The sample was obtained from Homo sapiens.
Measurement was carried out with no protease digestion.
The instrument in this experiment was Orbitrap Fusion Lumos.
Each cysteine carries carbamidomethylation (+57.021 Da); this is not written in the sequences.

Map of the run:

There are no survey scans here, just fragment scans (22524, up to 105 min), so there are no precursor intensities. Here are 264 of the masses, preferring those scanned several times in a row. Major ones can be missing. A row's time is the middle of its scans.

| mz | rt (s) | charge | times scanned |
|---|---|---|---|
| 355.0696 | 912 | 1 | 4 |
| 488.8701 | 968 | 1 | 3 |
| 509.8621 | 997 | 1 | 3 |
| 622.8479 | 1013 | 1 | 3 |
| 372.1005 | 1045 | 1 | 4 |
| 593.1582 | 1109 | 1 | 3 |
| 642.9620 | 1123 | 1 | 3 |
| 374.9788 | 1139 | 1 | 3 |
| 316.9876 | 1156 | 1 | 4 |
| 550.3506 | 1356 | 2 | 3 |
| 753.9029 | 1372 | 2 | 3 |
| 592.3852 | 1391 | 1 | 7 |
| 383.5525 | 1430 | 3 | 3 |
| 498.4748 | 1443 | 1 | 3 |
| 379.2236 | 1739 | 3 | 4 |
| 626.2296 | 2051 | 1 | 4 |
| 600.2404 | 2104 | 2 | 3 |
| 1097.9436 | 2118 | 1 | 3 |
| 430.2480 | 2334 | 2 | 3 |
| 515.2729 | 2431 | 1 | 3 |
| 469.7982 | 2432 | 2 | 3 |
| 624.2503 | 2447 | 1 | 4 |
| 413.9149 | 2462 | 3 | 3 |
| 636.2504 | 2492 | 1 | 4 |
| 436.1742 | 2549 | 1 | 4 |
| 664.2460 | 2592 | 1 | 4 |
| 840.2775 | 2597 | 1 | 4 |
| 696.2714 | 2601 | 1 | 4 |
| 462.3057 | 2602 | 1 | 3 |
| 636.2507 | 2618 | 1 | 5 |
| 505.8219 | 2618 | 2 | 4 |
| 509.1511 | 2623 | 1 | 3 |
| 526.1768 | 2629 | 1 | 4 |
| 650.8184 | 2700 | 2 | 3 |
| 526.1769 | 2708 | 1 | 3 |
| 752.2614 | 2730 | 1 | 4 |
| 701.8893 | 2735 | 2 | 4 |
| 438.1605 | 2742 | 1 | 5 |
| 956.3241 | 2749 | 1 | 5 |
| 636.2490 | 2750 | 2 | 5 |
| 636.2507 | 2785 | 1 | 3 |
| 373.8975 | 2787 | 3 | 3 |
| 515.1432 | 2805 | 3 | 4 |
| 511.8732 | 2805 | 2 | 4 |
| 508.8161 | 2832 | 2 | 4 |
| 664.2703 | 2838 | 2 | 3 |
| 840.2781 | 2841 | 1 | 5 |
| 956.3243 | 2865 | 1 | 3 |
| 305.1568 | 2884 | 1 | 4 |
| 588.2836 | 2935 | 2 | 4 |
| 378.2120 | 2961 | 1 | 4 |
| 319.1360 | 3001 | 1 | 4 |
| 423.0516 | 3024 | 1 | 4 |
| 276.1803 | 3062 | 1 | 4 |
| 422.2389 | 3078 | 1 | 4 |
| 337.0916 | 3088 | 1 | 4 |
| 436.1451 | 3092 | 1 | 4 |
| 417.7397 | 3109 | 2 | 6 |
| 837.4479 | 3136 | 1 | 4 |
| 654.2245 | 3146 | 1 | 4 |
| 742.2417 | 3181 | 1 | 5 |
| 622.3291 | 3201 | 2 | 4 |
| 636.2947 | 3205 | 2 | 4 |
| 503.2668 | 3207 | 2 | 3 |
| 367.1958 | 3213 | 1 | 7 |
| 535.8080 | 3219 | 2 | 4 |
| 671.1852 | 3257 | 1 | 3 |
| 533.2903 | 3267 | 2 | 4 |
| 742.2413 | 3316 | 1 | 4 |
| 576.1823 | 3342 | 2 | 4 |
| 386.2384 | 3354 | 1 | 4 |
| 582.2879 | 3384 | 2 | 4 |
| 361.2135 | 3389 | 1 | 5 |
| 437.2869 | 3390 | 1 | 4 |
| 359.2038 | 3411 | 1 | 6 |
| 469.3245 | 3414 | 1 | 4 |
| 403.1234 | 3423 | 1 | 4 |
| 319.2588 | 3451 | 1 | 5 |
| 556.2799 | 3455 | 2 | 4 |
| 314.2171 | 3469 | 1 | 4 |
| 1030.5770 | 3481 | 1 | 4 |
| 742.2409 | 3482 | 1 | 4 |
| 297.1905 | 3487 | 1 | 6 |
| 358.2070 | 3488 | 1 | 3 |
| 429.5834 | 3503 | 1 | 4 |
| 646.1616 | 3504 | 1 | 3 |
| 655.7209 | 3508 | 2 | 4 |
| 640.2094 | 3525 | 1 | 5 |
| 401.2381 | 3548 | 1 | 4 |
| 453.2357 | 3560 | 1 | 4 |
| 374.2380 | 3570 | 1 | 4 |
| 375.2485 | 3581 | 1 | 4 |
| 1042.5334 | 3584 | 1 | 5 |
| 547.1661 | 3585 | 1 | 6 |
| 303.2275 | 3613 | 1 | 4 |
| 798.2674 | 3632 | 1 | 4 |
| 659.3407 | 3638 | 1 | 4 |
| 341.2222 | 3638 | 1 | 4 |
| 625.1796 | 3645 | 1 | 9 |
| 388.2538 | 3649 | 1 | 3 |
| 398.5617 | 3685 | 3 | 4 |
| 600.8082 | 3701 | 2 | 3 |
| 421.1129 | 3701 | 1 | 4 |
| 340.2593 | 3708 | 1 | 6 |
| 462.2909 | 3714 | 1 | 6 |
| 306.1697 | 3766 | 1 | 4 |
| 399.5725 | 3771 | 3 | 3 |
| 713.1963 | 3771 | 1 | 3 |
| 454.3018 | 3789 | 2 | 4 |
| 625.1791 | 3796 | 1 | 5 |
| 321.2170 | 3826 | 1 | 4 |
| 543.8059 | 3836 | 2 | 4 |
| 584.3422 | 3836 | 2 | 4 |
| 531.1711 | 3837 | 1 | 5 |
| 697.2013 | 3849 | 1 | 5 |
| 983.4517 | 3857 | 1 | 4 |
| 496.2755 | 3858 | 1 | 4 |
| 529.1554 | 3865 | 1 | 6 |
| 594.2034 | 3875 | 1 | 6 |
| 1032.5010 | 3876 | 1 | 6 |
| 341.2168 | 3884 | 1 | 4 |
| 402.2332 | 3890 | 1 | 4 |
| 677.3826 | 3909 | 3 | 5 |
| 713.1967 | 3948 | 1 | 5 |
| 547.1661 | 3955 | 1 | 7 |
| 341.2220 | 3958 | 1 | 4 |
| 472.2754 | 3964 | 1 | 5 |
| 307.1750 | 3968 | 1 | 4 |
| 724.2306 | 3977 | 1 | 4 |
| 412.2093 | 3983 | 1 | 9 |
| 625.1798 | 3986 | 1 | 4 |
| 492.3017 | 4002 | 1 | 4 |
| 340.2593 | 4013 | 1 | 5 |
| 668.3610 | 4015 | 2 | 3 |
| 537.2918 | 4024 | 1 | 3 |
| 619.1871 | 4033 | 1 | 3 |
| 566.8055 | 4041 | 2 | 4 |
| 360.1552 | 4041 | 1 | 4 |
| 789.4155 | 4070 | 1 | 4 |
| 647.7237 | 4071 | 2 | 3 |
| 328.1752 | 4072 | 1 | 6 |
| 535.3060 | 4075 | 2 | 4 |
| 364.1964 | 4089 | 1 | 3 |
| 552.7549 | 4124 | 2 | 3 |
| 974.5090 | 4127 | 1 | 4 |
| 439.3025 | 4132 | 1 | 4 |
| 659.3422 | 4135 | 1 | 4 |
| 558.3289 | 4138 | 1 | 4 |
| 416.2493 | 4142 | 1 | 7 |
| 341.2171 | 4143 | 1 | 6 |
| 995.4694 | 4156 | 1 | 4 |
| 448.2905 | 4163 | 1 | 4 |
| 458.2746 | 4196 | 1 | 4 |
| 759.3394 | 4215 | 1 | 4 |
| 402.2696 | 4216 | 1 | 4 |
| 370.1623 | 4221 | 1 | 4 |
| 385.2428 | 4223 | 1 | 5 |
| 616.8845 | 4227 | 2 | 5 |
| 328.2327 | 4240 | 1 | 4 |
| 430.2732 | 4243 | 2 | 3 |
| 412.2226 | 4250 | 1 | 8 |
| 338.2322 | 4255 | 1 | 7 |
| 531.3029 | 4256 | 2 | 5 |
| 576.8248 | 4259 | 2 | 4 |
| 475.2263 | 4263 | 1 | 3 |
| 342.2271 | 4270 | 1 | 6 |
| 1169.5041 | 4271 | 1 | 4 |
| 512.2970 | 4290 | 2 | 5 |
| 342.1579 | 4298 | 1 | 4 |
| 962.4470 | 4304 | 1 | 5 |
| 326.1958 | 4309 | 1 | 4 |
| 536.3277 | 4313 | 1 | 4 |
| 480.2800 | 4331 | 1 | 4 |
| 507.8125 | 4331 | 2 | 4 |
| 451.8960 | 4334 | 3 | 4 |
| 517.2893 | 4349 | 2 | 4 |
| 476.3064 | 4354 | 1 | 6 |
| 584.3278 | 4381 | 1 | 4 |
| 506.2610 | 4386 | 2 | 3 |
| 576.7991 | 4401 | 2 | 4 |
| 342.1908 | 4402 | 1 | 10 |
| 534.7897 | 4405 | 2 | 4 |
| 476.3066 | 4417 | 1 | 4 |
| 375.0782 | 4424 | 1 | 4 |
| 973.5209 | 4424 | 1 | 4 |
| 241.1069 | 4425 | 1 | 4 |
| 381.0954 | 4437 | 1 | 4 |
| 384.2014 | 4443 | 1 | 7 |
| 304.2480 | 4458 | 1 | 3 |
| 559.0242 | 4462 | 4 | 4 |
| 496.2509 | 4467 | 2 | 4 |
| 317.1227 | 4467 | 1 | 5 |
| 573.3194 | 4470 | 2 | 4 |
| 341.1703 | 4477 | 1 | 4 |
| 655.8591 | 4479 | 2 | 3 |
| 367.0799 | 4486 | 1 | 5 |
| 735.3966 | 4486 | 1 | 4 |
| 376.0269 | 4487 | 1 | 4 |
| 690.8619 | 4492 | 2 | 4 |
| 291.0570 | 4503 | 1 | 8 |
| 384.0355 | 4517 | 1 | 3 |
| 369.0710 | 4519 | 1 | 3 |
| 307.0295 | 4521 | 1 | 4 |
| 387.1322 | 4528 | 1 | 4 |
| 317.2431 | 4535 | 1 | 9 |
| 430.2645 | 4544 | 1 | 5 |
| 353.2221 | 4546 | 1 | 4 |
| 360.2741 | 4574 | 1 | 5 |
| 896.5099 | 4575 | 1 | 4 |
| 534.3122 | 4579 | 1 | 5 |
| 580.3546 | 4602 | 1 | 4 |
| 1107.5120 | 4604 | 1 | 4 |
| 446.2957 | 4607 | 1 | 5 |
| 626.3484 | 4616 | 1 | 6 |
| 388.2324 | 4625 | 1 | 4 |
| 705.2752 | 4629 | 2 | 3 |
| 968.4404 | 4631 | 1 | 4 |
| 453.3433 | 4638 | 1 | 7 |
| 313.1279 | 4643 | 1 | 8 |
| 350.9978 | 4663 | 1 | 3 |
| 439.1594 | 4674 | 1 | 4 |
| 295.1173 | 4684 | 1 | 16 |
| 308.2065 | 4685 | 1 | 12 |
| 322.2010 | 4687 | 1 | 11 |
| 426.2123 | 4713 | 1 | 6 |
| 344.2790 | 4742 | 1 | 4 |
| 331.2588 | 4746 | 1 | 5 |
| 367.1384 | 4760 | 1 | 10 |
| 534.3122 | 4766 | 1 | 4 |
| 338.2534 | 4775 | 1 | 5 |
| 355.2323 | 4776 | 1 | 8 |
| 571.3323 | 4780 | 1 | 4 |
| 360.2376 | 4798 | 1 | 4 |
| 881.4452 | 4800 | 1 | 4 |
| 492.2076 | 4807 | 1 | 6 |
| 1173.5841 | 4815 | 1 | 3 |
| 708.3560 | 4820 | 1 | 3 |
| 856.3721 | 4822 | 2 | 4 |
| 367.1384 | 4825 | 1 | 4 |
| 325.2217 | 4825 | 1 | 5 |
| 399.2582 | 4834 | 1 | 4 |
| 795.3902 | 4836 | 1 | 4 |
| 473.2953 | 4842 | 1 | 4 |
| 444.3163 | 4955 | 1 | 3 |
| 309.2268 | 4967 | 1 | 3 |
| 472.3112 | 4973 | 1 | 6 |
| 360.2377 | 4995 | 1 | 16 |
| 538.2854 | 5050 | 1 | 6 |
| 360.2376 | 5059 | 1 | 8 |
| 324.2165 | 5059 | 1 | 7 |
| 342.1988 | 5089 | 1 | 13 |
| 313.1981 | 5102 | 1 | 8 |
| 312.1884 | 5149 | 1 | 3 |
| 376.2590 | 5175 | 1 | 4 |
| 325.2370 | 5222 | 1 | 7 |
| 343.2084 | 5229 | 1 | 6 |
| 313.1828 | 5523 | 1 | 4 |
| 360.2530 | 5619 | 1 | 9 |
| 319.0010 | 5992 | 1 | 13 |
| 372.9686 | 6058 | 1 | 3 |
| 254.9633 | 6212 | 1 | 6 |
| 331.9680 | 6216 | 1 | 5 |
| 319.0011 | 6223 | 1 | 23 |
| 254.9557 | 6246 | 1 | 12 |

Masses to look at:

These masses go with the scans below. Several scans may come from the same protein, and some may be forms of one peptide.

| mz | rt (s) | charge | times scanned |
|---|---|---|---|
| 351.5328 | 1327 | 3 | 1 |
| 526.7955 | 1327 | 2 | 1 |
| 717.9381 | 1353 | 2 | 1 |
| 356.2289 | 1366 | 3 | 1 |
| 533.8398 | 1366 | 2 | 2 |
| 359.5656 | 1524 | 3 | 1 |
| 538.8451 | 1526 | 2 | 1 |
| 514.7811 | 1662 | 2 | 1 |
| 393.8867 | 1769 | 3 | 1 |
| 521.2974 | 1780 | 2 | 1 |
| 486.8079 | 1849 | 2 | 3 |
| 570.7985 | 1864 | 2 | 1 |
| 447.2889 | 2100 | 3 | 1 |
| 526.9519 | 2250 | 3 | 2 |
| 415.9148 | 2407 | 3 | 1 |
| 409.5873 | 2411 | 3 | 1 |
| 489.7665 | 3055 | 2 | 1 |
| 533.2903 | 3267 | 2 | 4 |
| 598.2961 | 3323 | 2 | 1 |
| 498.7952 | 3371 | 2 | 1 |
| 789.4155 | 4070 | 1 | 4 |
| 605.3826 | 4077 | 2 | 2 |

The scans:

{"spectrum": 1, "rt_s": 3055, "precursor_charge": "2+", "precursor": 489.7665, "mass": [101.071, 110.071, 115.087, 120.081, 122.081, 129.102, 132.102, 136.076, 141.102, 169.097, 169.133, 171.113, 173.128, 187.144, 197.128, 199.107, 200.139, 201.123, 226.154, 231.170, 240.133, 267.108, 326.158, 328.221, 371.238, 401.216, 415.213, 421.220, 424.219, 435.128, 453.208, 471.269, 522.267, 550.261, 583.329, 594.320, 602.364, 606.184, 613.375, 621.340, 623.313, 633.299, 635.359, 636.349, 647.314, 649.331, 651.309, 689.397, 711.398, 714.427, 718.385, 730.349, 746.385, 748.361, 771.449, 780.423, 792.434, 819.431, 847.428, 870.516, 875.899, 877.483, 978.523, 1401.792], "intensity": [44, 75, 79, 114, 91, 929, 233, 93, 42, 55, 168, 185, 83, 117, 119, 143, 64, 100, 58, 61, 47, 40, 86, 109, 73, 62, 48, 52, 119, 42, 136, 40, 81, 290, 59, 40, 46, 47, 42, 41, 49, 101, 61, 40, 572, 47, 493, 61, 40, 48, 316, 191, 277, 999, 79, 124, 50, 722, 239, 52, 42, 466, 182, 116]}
Fragment ions: imm(H) at 110.071, y1 at 132.102, a2 at 171.113, b2 at 199.107, y2 at 231.170, b6++ at 326.158, y3 at 328.221, b8-H2O++ at 415.213, int(PSVH) at 421.220, b8++ at 424.219, int(SVHE) at 453.208, b5 at 522.267, int(PSVHE) at 550.261, y5 at 594.320, a6 at 623.313, b6-H2O at 633.299, int(PSVHEP) at 647.314, b6 at 651.309, b7-H2O at 730.349, b7 at 748.361, y7 at 780.423, a8 at 819.431, b8 at 847.428, y8 at 877.483, p at 978.523
Match: TPSVHEPVL (prob. 0.99)

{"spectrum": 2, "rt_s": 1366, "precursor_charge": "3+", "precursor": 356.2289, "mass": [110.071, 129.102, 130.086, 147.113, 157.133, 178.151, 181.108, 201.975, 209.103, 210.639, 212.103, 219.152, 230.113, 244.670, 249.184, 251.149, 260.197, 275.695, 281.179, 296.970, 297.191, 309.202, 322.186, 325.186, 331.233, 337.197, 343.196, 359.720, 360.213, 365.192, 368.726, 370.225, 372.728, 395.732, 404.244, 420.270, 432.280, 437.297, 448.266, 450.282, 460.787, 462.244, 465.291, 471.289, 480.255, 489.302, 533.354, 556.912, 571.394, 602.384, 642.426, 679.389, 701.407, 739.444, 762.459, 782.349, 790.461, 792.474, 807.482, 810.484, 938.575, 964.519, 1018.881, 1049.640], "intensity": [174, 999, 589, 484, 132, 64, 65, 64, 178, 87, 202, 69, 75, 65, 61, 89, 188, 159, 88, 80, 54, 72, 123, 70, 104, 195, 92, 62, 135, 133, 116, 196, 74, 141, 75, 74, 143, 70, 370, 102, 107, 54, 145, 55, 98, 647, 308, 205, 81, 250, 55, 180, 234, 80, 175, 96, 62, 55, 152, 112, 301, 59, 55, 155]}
Fragment ions: imm(H) at 110.071, b2++ at 129.102, y1-NH3 at 130.086, y1 at 147.113, int(AH-CO) at 181.108, int(AH) at 209.103, int(GTA-H2O) at 212.103, int(GTA) at 230.113, int(HL) at 251.149, y2 at 260.197, b5-NH3++ at 281.179, int(AHL) at 322.186, y3 at 331.233, int(KAH) at 337.197, int(LGTA) at 343.196, b7-H2O++ at 359.720, b7-NH3++ at 360.213, b7++ at 368.726, y7++ at 370.225, b8-NH3++ at 395.732, b8++ at 404.244, y4 at 432.280, a4 at 437.297, b4-NH3 at 448.266, int(KAHL) at 450.282, b9++ at 460.787, b4 at 465.291, y5-H2O at 471.289, y5 at 489.302, y6 at 602.384, y7 at 739.444, b8-NH3 at 790.461, y8-H2O at 792.474, b8 at 807.482, y8 at 810.484, y9 at 938.575
Match: KKAHLGTALK (prob. 0.99)

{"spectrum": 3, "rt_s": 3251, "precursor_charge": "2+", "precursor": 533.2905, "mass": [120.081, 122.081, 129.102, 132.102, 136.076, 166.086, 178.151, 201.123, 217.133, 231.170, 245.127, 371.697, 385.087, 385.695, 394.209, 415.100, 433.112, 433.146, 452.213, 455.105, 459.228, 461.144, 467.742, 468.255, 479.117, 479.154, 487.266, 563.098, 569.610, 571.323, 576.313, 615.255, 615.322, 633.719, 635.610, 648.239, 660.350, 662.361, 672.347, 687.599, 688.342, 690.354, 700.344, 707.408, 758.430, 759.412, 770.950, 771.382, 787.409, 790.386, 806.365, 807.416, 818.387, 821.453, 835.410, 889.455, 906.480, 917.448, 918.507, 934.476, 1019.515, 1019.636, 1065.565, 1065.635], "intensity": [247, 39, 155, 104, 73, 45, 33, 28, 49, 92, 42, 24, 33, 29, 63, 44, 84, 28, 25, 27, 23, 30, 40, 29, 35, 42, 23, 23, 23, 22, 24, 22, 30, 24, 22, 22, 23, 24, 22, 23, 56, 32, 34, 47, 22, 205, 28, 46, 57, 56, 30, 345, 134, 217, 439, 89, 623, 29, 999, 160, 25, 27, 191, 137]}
Fragment ions: imm(F) at 120.081, y1 at 132.102, imm(Y) at 136.076, a2 at 217.133, y2 at 231.170, b2 at 245.127, b8-NH3++ at 459.228, b8++ at 467.742, int(PNKQ) at 468.255, b4 at 487.266, b5 at 615.322, b6 at 672.347, int(PNKQGY) at 688.342, y6 at 707.408, a7 at 807.416, b7-NH3 at 818.387, y7 at 821.453, b7 at 835.410, a8 at 906.480, b8-NH3 at 917.448, y8 at 918.507, b8 at 934.476, p at 1065.565
Match: FPNKQGYVL (prob. 0.99)

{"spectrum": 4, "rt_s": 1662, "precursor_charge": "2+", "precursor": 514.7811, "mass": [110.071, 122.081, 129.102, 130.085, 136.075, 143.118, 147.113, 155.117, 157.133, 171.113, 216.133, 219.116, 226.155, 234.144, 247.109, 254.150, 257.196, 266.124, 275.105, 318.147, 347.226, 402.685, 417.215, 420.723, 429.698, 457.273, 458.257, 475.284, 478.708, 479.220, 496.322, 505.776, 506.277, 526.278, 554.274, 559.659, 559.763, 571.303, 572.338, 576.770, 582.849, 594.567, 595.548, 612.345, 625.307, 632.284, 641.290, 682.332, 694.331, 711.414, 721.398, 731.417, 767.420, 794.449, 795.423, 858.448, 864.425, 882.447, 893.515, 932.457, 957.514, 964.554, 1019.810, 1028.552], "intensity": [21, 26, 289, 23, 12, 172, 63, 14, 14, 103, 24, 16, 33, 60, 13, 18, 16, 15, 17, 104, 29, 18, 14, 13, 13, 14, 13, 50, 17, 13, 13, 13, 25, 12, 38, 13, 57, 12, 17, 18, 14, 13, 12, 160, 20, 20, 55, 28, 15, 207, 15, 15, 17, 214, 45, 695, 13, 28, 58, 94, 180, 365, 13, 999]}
Fragment ions: imm(H) at 110.071, y1-H2O at 129.102, y1-NH3 at 130.085, a2 at 143.118, y1 at 147.113, b2 at 171.113, y2-H2O at 216.133, int(VM[Oxidation]-CO) at 219.116, y2 at 234.144, int(VM[Oxidation]) at 247.109, b3-CH4SO at 254.150, int(HQ) at 266.124, b3 at 318.147, y3 at 347.226, b4 at 417.215, y7-H2O++ at 420.723, y4-H2O at 457.273, y4-NH3 at 458.257, y4 at 475.284, p-H2O++ at 505.776, a5 at 526.278, b5 at 554.274, y5 at 612.345, b6 at 682.332, y6 at 711.414, b7-CH4SO at 731.417, a7 at 767.420, y7-CH4SO at 794.449, b7 at 795.423, y7 at 858.448, b8 at 882.447, y8-CH4SO at 893.515, y8 at 957.514, p at 1028.552
Match: AVM[Oxidation]VHQLSK (prob. 0.99)

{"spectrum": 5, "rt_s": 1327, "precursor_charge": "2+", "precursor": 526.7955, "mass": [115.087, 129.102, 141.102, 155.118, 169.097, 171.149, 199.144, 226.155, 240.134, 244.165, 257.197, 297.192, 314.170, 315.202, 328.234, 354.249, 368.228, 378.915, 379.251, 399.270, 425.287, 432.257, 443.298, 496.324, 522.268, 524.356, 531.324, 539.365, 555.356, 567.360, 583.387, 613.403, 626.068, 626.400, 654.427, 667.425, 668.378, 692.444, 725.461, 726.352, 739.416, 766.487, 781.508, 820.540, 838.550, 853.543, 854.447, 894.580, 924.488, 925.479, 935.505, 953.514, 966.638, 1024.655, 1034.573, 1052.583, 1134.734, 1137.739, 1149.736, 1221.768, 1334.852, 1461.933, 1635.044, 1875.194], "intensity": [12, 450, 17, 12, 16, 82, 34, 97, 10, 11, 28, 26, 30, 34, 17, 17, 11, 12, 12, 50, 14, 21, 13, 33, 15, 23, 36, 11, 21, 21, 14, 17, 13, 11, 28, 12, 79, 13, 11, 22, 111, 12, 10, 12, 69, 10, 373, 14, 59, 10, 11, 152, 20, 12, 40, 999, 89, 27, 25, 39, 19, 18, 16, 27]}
Fragment ions: y1-H2O at 129.102, a2 at 171.149, b2 at 199.144, b3 at 314.170, y3 at 432.257, b5 at 522.268, y4 at 531.324, y5 at 668.378, y6 at 739.416, y7 at 854.447, y8-H2O at 935.505, y8 at 953.514, p at 1052.583
Match: VVDAHVREK (prob. 0.99)

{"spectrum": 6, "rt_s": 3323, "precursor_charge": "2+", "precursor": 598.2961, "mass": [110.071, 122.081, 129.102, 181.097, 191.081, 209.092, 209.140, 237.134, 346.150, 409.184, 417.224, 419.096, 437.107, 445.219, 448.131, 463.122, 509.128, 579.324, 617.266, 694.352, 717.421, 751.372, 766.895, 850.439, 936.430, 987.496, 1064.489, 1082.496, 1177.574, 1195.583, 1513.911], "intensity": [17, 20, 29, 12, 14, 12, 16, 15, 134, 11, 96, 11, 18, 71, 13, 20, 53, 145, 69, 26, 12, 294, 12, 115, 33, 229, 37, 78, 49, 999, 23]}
Fragment ions: imm(H) at 110.071, a2 at 181.097, b2-H2O at 191.081, b2 at 209.092, int(HV-CO) at 209.140, int(HV) at 237.134, b3 at 346.150, int(HVGD) at 409.184, a4 at 417.224, b4 at 445.219, y4 at 579.324, b6 at 617.266, y5 at 694.352, y6 at 751.372, y7 at 850.439, b8 at 936.430, y8 at 987.496, b9 at 1064.489, p at 1195.583
Match: [Gln->pyro-Glu]-QPHVGDYRQL (prob. 0.99)

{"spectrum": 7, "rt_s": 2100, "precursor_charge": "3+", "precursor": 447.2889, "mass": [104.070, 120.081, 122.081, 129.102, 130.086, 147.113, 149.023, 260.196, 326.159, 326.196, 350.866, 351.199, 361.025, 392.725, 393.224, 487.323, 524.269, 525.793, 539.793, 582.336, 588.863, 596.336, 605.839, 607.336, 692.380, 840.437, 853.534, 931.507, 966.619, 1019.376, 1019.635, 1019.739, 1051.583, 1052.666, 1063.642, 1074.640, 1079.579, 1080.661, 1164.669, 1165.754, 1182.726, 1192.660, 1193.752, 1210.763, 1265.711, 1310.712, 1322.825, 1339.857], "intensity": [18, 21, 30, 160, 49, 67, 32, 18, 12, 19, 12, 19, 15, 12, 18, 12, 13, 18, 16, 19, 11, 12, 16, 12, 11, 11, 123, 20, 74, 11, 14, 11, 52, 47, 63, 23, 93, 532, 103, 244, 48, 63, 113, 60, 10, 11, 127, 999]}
Fragment ions: y1-H2O at 129.102, y1-NH3 at 130.086, y1 at 147.113, y2 at 260.196, y4 at 487.323, b10-NH3++ at 588.863, b7 at 853.534, b8 at 966.619, a9 at 1052.666, b9-NH3 at 1063.642, b9 at 1080.661, a10 at 1165.754, b10 at 1193.752, p at 1339.857
Match: RIKRALDLNLK (prob. 0.90)

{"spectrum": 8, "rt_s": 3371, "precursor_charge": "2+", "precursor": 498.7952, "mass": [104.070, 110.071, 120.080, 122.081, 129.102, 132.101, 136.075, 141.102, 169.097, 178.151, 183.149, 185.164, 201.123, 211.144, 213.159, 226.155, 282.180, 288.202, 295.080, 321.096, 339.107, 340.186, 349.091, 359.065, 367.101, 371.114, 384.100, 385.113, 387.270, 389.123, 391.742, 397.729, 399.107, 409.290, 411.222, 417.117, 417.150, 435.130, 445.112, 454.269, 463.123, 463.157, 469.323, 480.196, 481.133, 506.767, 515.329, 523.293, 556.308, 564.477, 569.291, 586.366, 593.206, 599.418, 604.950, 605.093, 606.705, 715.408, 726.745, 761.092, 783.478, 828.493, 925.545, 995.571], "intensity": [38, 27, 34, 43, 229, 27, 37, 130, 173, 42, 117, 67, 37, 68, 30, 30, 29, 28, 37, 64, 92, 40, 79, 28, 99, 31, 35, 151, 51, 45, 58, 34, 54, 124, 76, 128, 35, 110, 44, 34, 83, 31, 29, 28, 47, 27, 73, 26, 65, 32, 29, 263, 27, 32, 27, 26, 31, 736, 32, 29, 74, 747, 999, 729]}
Fragment ions: y1 at 132.101, a2 at 141.102, b2 at 169.097, int(PI-CO) at 183.149, int(PI) at 211.144, b3 at 282.180, y2 at 288.202, int(PIE) at 340.186, y3 at 387.270, b4 at 411.222, y8-H2O++ at 454.269, y4 at 515.329, y5 at 586.366, y6 at 715.408, y7 at 828.493, y8 at 925.545
Match: APIEAQVRL (prob. 0.99)

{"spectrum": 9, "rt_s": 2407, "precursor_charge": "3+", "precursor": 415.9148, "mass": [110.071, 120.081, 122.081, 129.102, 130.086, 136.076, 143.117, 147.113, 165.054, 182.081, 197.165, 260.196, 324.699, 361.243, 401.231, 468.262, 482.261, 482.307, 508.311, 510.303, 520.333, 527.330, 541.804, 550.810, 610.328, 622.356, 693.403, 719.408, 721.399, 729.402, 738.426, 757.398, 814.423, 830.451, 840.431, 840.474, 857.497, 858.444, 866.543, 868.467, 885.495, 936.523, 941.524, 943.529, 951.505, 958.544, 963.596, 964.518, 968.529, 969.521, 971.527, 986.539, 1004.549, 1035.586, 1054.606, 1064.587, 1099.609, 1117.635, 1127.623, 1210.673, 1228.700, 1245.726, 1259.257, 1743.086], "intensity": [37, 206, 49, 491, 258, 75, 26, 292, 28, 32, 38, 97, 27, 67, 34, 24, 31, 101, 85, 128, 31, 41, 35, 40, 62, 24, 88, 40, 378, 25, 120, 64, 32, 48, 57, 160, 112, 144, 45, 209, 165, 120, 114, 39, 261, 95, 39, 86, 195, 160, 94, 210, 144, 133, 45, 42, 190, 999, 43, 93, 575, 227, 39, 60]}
Fragment ions: imm(F) at 120.081, y1-H2O at 129.102, y1-NH3 at 130.086, y1 at 147.113, y2 at 260.196, y3 at 361.243, y4 at 508.311, b4-NH3 at 510.303, b4 at 527.330, b9-NH3++ at 541.804, y9-NH3++ at 550.810, y5 at 622.356, y6 at 719.408, b6-NH3 at 721.399, b6 at 738.426, a7 at 857.497, b7-NH3 at 868.467, b7 at 885.495, a8 at 958.544, b8-H2O at 968.529, b8-NH3 at 969.521, b8 at 986.539, y8 at 1004.549, y9 at 1117.635, p at 1245.726
Match: KLREPNFTLK (prob. 0.99)

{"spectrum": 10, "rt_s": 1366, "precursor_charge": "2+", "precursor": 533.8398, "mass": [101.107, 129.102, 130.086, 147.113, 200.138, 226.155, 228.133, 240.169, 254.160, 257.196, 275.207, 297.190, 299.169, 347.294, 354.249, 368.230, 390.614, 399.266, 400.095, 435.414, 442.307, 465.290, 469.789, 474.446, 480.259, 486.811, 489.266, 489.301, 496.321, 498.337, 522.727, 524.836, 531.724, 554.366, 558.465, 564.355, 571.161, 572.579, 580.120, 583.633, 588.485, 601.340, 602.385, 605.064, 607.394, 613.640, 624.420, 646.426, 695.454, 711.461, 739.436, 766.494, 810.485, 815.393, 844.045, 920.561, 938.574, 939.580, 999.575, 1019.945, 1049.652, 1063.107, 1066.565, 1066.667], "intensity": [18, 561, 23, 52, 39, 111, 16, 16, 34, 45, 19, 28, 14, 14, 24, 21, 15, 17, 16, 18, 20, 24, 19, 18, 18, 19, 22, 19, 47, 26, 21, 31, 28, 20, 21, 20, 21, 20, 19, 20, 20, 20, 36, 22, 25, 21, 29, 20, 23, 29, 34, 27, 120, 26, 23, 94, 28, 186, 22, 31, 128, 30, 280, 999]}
The same neutral mass as scan 2, in a different charge state and at about the same time. The peaks in common include that scan's b4, y1, y5, y6, y7, y8 and y9.
Fragment ions: a1 at 101.107, y1-H2O at 129.102, y1-NH3 at 130.086, y1 at 147.113, b2-NH3 at 240.169, b2 at 257.196, b4 at 465.290, y9++ at 469.789, y5 at 489.301, p-H2O++ at 524.836, y6 at 602.385, y7 at 739.436, y8 at 810.485, b9 at 920.561, y9 at 938.574, p at 1066.667
Match: KKAHLGTALK (prob. 0.90)

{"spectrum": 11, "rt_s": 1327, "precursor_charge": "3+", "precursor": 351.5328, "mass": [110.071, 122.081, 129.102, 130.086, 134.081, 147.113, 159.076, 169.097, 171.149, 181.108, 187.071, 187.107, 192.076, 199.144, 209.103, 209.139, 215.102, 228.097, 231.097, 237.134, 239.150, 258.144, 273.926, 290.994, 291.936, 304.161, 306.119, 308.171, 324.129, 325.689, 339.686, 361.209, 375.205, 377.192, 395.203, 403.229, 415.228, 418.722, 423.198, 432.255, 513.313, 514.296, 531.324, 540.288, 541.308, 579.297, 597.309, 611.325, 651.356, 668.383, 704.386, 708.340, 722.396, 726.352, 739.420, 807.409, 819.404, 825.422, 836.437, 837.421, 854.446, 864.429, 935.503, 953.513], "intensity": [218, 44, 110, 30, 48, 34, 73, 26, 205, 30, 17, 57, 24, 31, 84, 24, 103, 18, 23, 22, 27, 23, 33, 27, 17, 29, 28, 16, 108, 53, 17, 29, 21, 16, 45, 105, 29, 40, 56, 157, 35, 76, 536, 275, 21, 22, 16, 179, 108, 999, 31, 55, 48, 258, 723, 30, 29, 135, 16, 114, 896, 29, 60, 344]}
The same neutral mass as scan 5, in a different charge state and at about the same time. Recurring here: that scan's b2, y3, y4, y5, y6, y7 and y8.
Fragment ions: imm(H) at 110.071, y1-H2O at 129.102, y1-NH3 at 130.086, y1 at 147.113, int(DA-CO) at 159.076, a2 at 171.149, int(AH-CO) at 181.108, int(DA) at 187.071, int(VD-CO) at 187.107, b2 at 199.144, int(AH) at 209.103, int(HV-CO) at 209.139, int(VD) at 215.102, int(HV) at 237.134, y2-H2O at 258.144, int(AHV) at 308.171, int(DAH) at 324.129, y5-H2O++ at 325.689, y6-H2O++ at 361.209, y3-NH3 at 415.228, y7-H2O++ at 418.722, int(VDAH) at 423.198, y3 at 432.255, y4-H2O at 513.313, y4-NH3 at 514.296, y4 at 531.324, y5-NH3 at 651.356, y5 at 668.383, y6-NH3 at 722.396, y6 at 739.420, y7-H2O at 836.437, y7-NH3 at 837.421, y7 at 854.446, y8-H2O at 935.503, y8 at 953.513
Match: VVDAHVREK (prob. 0.99)

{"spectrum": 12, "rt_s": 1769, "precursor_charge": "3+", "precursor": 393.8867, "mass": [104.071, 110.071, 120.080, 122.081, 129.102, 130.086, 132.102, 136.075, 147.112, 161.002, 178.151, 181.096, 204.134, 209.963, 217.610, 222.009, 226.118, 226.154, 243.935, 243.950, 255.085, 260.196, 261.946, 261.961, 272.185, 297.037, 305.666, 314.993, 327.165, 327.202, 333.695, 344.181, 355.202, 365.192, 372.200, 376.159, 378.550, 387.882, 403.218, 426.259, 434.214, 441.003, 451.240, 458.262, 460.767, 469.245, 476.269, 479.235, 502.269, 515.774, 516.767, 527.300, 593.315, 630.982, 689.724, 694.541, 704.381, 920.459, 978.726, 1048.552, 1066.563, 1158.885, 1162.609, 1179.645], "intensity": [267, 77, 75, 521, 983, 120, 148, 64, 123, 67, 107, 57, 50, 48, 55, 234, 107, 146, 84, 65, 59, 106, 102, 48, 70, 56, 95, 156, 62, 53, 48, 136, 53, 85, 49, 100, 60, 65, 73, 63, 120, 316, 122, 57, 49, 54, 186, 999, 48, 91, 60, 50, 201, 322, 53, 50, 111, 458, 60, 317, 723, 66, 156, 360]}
Fragment ions: y1 at 132.102, a2 at 181.096, y2 at 260.196, int(PKT) at 327.202, b6-NH3++ at 344.181, b3 at 365.192, p-H2O+++ at 387.882, b7++ at 403.218, a4 at 451.240, y4-H2O at 458.262, y4 at 476.269, b4 at 479.235, b9-H2O++ at 515.774, b6 at 704.381, b8 at 920.459, b9 at 1048.552, p at 1179.645
Match: [Gln->pyro-Glu]-QPRNPKTDKL (prob. 0.95)

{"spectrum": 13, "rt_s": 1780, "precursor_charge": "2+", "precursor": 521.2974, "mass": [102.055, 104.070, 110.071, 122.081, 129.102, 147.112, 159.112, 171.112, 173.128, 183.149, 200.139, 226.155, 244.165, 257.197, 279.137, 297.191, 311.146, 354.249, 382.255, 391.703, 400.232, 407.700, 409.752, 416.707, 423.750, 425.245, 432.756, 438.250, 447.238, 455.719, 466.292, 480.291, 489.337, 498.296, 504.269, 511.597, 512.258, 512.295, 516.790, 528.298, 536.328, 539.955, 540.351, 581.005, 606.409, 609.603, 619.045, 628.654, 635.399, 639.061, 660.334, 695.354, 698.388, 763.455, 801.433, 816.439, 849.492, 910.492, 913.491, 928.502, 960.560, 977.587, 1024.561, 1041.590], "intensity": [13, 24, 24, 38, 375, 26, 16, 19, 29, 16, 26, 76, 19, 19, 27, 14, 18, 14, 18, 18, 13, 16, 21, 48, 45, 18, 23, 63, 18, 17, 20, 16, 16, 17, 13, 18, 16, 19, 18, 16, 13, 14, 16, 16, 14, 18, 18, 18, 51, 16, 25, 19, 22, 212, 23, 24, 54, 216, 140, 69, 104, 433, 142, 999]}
Fragment ions: b2 at 226.155, y2 at 279.137, b3 at 382.255, b8-NH3++ at 447.238, p-H2O++ at 512.295, b5 at 536.328, b6 at 635.399, y6 at 660.334, b7 at 763.455, y7 at 816.439, y8-CH4SO at 849.492, b8 at 910.492, y8 at 913.491, p at 1041.590
Match: KPRPGVQM[Oxidation]L (prob. 0.99)

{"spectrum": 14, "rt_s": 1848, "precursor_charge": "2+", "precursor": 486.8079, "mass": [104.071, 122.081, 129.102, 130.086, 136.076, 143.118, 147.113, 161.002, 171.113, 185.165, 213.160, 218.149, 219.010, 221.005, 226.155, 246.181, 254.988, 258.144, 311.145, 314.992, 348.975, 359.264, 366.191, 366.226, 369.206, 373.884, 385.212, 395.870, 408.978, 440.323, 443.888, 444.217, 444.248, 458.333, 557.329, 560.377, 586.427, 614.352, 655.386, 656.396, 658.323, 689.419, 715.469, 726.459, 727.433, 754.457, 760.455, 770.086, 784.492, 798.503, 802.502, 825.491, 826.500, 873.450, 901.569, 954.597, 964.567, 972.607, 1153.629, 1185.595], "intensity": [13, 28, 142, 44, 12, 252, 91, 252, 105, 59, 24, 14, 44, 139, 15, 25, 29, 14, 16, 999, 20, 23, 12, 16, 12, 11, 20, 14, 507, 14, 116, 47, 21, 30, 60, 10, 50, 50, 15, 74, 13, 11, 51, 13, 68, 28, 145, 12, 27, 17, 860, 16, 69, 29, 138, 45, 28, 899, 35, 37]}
Fragment ions: y1-H2O at 129.102, y1-NH3 at 130.086, a2 at 143.118, y1 at 147.113, b2 at 171.113, y2 at 246.181, b3 at 258.144, y3 at 359.264, y4-H2O at 440.323, int(VSEK) at 444.248, y4 at 458.333, y5 at 586.427, b6 at 614.352, y6 at 715.469, b7 at 727.433, y7-H2O at 784.492, a8 at 798.503, y7 at 802.502, b8 at 826.500, y8 at 901.569, p at 972.607
Match: AVSEKVIVK (prob. 0.99)

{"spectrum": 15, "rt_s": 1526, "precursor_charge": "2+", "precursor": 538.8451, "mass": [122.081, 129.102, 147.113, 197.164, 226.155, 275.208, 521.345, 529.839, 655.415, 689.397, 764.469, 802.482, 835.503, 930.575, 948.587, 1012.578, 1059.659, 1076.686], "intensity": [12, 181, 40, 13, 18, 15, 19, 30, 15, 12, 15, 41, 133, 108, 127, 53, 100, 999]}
Fragment ions: y1-H2O at 129.102, y1 at 147.113, y2 at 275.208, y4 at 521.345, p-H2O++ at 529.839, b6 at 655.415, y6 at 764.469, b7 at 802.482, y7 at 835.503, b8 at 930.575, y8 at 948.587, p at 1076.686
Match: KIAKDVFKK (prob. 0.99)

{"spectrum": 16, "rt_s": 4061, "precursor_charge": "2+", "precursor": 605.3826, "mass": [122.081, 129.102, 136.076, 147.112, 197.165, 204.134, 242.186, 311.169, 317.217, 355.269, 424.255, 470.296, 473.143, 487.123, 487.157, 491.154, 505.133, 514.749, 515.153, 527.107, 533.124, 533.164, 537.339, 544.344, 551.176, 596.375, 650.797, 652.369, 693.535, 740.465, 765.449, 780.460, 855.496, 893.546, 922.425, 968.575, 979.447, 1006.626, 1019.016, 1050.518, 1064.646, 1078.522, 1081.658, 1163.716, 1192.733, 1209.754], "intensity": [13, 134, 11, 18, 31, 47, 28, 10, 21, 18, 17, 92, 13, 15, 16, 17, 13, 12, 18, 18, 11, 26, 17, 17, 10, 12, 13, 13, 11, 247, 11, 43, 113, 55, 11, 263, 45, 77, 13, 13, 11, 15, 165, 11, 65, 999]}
Fragment ions: b2 at 242.186, int(PVN) at 311.169, y3 at 317.217, b3 at 355.269, int(PVNL) at 424.255, b4 at 470.296, y5 at 544.344, p-H2O++ at 596.375, y7 at 740.465, b7 at 780.460, y8 at 855.496, b8 at 893.546, y9 at 968.575, y10 at 1081.658, p at 1209.754
Match: KILDPVNLGKI (prob. 0.60); else KILPDVNLGKI (prob. 0.15); else something unlisted (prob. 0.25)
These differ by one swap of neighbours.

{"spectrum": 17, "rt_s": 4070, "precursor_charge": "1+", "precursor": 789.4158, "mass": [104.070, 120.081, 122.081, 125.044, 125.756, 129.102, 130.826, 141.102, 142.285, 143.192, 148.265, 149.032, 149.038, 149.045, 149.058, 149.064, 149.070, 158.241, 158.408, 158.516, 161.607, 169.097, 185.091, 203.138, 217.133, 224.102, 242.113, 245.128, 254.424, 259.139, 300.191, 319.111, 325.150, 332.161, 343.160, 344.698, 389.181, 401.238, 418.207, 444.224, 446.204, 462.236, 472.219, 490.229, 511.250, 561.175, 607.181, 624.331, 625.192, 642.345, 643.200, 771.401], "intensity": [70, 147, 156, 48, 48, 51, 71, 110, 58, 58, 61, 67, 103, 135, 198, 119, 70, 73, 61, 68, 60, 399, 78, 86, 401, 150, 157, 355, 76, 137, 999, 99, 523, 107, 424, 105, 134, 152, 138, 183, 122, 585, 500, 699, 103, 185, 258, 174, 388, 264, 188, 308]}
Fragment ions: imm(F) at 120.081, int(PA-CO) at 141.102, int(PA) at 169.097, int(PS) at 185.091, y2 at 203.138, a2 at 217.133, int(PSG-H2O) at 224.102, int(PSG) at 242.113, b2 at 245.128, y3 at 300.191, b3 at 332.161, int(PSGT) at 343.160, b4 at 389.181, y4 at 401.238, a5 at 462.236, b5-H2O at 472.219, b5 at 490.229, int(PSGTPA) at 511.250, y7-H2O at 624.331, y7 at 642.345, p-H2O at 771.401
Match: FPSGTPAL (prob. 0.99)

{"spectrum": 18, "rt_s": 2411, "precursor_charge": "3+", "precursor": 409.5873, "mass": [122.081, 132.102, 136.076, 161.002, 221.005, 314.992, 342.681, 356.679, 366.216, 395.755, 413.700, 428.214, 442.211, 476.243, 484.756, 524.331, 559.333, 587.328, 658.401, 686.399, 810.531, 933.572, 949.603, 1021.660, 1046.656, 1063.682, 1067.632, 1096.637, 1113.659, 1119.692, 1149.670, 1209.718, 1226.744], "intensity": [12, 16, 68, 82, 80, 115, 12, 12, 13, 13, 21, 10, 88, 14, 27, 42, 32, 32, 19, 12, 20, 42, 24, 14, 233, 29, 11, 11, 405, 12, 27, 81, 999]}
Fragment ions: y1 at 132.102, imm(Y) at 136.076, y4-NH3 at 524.331, a5 at 559.333, b5 at 587.328, a6 at 658.401, b6 at 686.399, y7 at 810.531, y8-NH3 at 949.603, y9-NH3 at 1046.656, y9 at 1063.682, p at 1226.744
Match: YPRGLVPRRL (prob. 0.99)

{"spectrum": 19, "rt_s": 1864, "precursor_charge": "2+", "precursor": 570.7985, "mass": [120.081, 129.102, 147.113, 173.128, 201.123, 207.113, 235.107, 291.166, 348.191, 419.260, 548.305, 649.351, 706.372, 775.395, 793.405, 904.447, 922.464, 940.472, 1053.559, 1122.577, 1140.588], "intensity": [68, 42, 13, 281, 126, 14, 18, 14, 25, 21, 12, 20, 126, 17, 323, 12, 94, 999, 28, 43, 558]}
Fragment ions: imm(F) at 120.081, y1-H2O at 129.102, y1 at 147.113, a2 at 173.128, b2 at 201.123, int(FS-CO) at 207.113, int(FS) at 235.107, y3 at 291.166, b3 at 348.191, y4 at 419.260, y5 at 548.305, y6 at 649.351, y7 at 706.372, y8-H2O at 775.395, y8 at 793.405, y9-H2O at 922.464, y9 at 940.472, y10 at 1053.559, p at 1140.588
Match: SIFSGTEKGSK (prob. 0.99)

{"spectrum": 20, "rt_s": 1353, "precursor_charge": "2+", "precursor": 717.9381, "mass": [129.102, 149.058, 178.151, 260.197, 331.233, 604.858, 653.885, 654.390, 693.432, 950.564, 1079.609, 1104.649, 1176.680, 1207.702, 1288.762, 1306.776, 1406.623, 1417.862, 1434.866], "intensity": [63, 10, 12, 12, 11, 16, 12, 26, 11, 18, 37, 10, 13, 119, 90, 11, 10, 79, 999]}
Fragment ions: y1-H2O at 129.102, y2 at 260.197, y3 at 331.233, y11++ at 653.885, y6 at 693.432, y8 at 950.564, y9 at 1079.609, b9 at 1104.649, y10 at 1207.702, b11 at 1288.762, y11 at 1306.776, p at 1434.866
Match: KVKEEKAYKALK (prob. 0.99)

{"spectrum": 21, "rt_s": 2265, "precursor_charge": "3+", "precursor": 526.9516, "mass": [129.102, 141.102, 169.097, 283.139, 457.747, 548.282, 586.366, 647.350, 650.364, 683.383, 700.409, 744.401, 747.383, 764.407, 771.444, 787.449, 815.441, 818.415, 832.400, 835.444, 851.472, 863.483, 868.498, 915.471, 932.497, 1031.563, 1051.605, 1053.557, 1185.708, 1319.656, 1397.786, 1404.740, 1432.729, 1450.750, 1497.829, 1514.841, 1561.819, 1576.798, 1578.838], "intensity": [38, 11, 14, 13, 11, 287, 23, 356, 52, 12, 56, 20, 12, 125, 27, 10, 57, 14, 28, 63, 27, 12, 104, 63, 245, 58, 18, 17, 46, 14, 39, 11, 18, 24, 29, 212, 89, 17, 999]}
Fragment ions: y1-H2O at 129.102, int(PA-CO) at 141.102, int(PA) at 169.097, int(PAN) at 283.139, y8-H2O++ at 457.747, b4 at 548.282, y5-CH4SO at 586.366, b5 at 647.350, y5 at 650.364, y6-CH4SO at 700.409, b6 at 744.401, y6-NH3 at 747.383, y6 at 764.407, y7-CH4SO at 771.444, a7 at 787.449, b7 at 815.441, y7-NH3 at 818.415, y7 at 835.444, y8-CH4SO at 868.498, y8-NH3 at 915.471, y8 at 932.497, y9 at 1031.563, b11 at 1319.656, y12-H2O at 1404.740, b12 at 1432.729, p at 1578.838
Match: RLYDVPANSM[Oxidation]RLK (prob. 0.99)

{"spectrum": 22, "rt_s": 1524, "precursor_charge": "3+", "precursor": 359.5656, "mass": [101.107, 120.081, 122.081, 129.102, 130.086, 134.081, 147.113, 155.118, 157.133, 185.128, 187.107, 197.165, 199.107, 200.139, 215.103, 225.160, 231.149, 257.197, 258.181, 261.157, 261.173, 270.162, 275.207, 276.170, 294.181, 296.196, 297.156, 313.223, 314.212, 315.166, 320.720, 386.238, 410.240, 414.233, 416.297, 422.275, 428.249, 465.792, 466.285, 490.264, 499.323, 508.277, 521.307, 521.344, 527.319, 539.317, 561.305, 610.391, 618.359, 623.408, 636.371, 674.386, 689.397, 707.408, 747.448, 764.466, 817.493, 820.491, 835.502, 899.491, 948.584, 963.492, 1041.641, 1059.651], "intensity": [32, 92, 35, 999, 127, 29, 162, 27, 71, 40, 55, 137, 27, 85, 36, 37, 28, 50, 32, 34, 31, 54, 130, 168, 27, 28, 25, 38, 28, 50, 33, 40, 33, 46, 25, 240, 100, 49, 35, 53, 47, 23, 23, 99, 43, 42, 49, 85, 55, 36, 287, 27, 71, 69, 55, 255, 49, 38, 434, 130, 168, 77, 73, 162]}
Same neutral mass as scan 15, in a different charge state and at about the same time. The peaks in common include scan 15's y1, y2, y4, y6, y7 and y8.
Fragment ions: a1 at 101.107, imm(F) at 120.081, y1-H2O at 129.102, y1-NH3 at 130.086, y1 at 147.113, int(IA-CO) at 157.133, int(IA) at 185.128, int(DV-CO) at 187.107, int(AK) at 200.139, int(DV) at 215.103, b2-NH3 at 225.160, y2-H2O at 257.197, y2-NH3 at 258.181, y4++ at 261.173, b5-NH3++ at 270.162, y2 at 275.207, int(FK) at 276.170, b3-NH3 at 296.196, b3 at 313.223, int(AKD) at 315.166, int(AKDV) at 414.233, y3 at 422.275, int(IAKD) at 428.249, b8++ at 465.792, y8-NH3++ at 466.285, int(KDVF) at 490.264, y4 at 521.344, b5-NH3 at 539.317, y5-H2O at 618.359, y5 at 636.371, y6 at 764.466, y7-H2O at 817.493, y7 at 835.502, y8 at 948.584
Match: KIAKDVFKK (prob. 0.99)

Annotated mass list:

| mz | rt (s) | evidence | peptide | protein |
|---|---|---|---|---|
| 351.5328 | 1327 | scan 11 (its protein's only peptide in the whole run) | VVDAHVREK | TRIM23 (rests on one peptide) |
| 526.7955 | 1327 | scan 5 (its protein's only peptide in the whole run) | VVDAHVREK | TRIM23 (rests on one peptide) |
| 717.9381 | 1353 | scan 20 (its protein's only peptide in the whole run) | KVKEEKAYKALK | LACTB (rests on one peptide) |
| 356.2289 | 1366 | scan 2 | KKAHLGTALK | RPS23 |
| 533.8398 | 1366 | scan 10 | KKAHLGTALK | RPS23 |
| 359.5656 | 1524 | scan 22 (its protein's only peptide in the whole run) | KIAKDVFKK | SLC27A4 (rests on one peptide) |
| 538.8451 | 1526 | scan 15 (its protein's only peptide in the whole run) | KIAKDVFKK | SLC27A4 (rests on one peptide) |
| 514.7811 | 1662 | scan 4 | AVM[Oxidation]VHQLSK | CTNNB1 |
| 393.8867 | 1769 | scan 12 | [Gln->pyro-Glu]-QPRNPKTDKL | ATP1A1 |
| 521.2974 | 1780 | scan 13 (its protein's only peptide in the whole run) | KPRPGVQM[Oxidation]L | BRWD1 (rests on one peptide) |
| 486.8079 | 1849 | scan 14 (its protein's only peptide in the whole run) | AVSEKVIVK | ARID5B (rests on one peptide) |
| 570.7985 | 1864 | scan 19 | SIFSGTEKGSK | PAK2 |
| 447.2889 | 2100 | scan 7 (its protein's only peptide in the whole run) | RIKRALDLNLK | UQCRB (rests on one peptide) |
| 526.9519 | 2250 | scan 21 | RLYDVPANSM[Oxidation]RLK | BUB3 |
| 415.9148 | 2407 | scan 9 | KLREPNFTLK | TMEM131 |
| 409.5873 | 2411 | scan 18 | YPRGLVPRRL | NAA15 |
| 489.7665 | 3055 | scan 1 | TPSVHEPVL | HERC2 |
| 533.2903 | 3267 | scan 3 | FPNKQGYVL | BUB3 |
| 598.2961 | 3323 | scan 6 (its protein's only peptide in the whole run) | [Gln->pyro-Glu]-QPHVGDYRQL | PSME1 (rests on one peptide) |
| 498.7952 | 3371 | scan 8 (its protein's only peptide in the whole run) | APIEAQVRL | RBM5 (rests on one peptide) |
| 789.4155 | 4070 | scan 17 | FPSGTPAL | PAK2 |
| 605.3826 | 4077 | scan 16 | KILDPVNLGKI (uncertain) | - |

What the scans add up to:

- Scans 3 and 21: 2 peptides of Mitotic checkpoint protein BUB3 (BUB3, O43684). These scans cover residues 40-52 and 188-196 of its 328 residues.
- Scans 17 and 19: 2 peptides of Serine/threonine-protein kinase PAK 2 (PAK2, Q13177). These scans cover residues 55-65 and 150-157 of its 524 residues.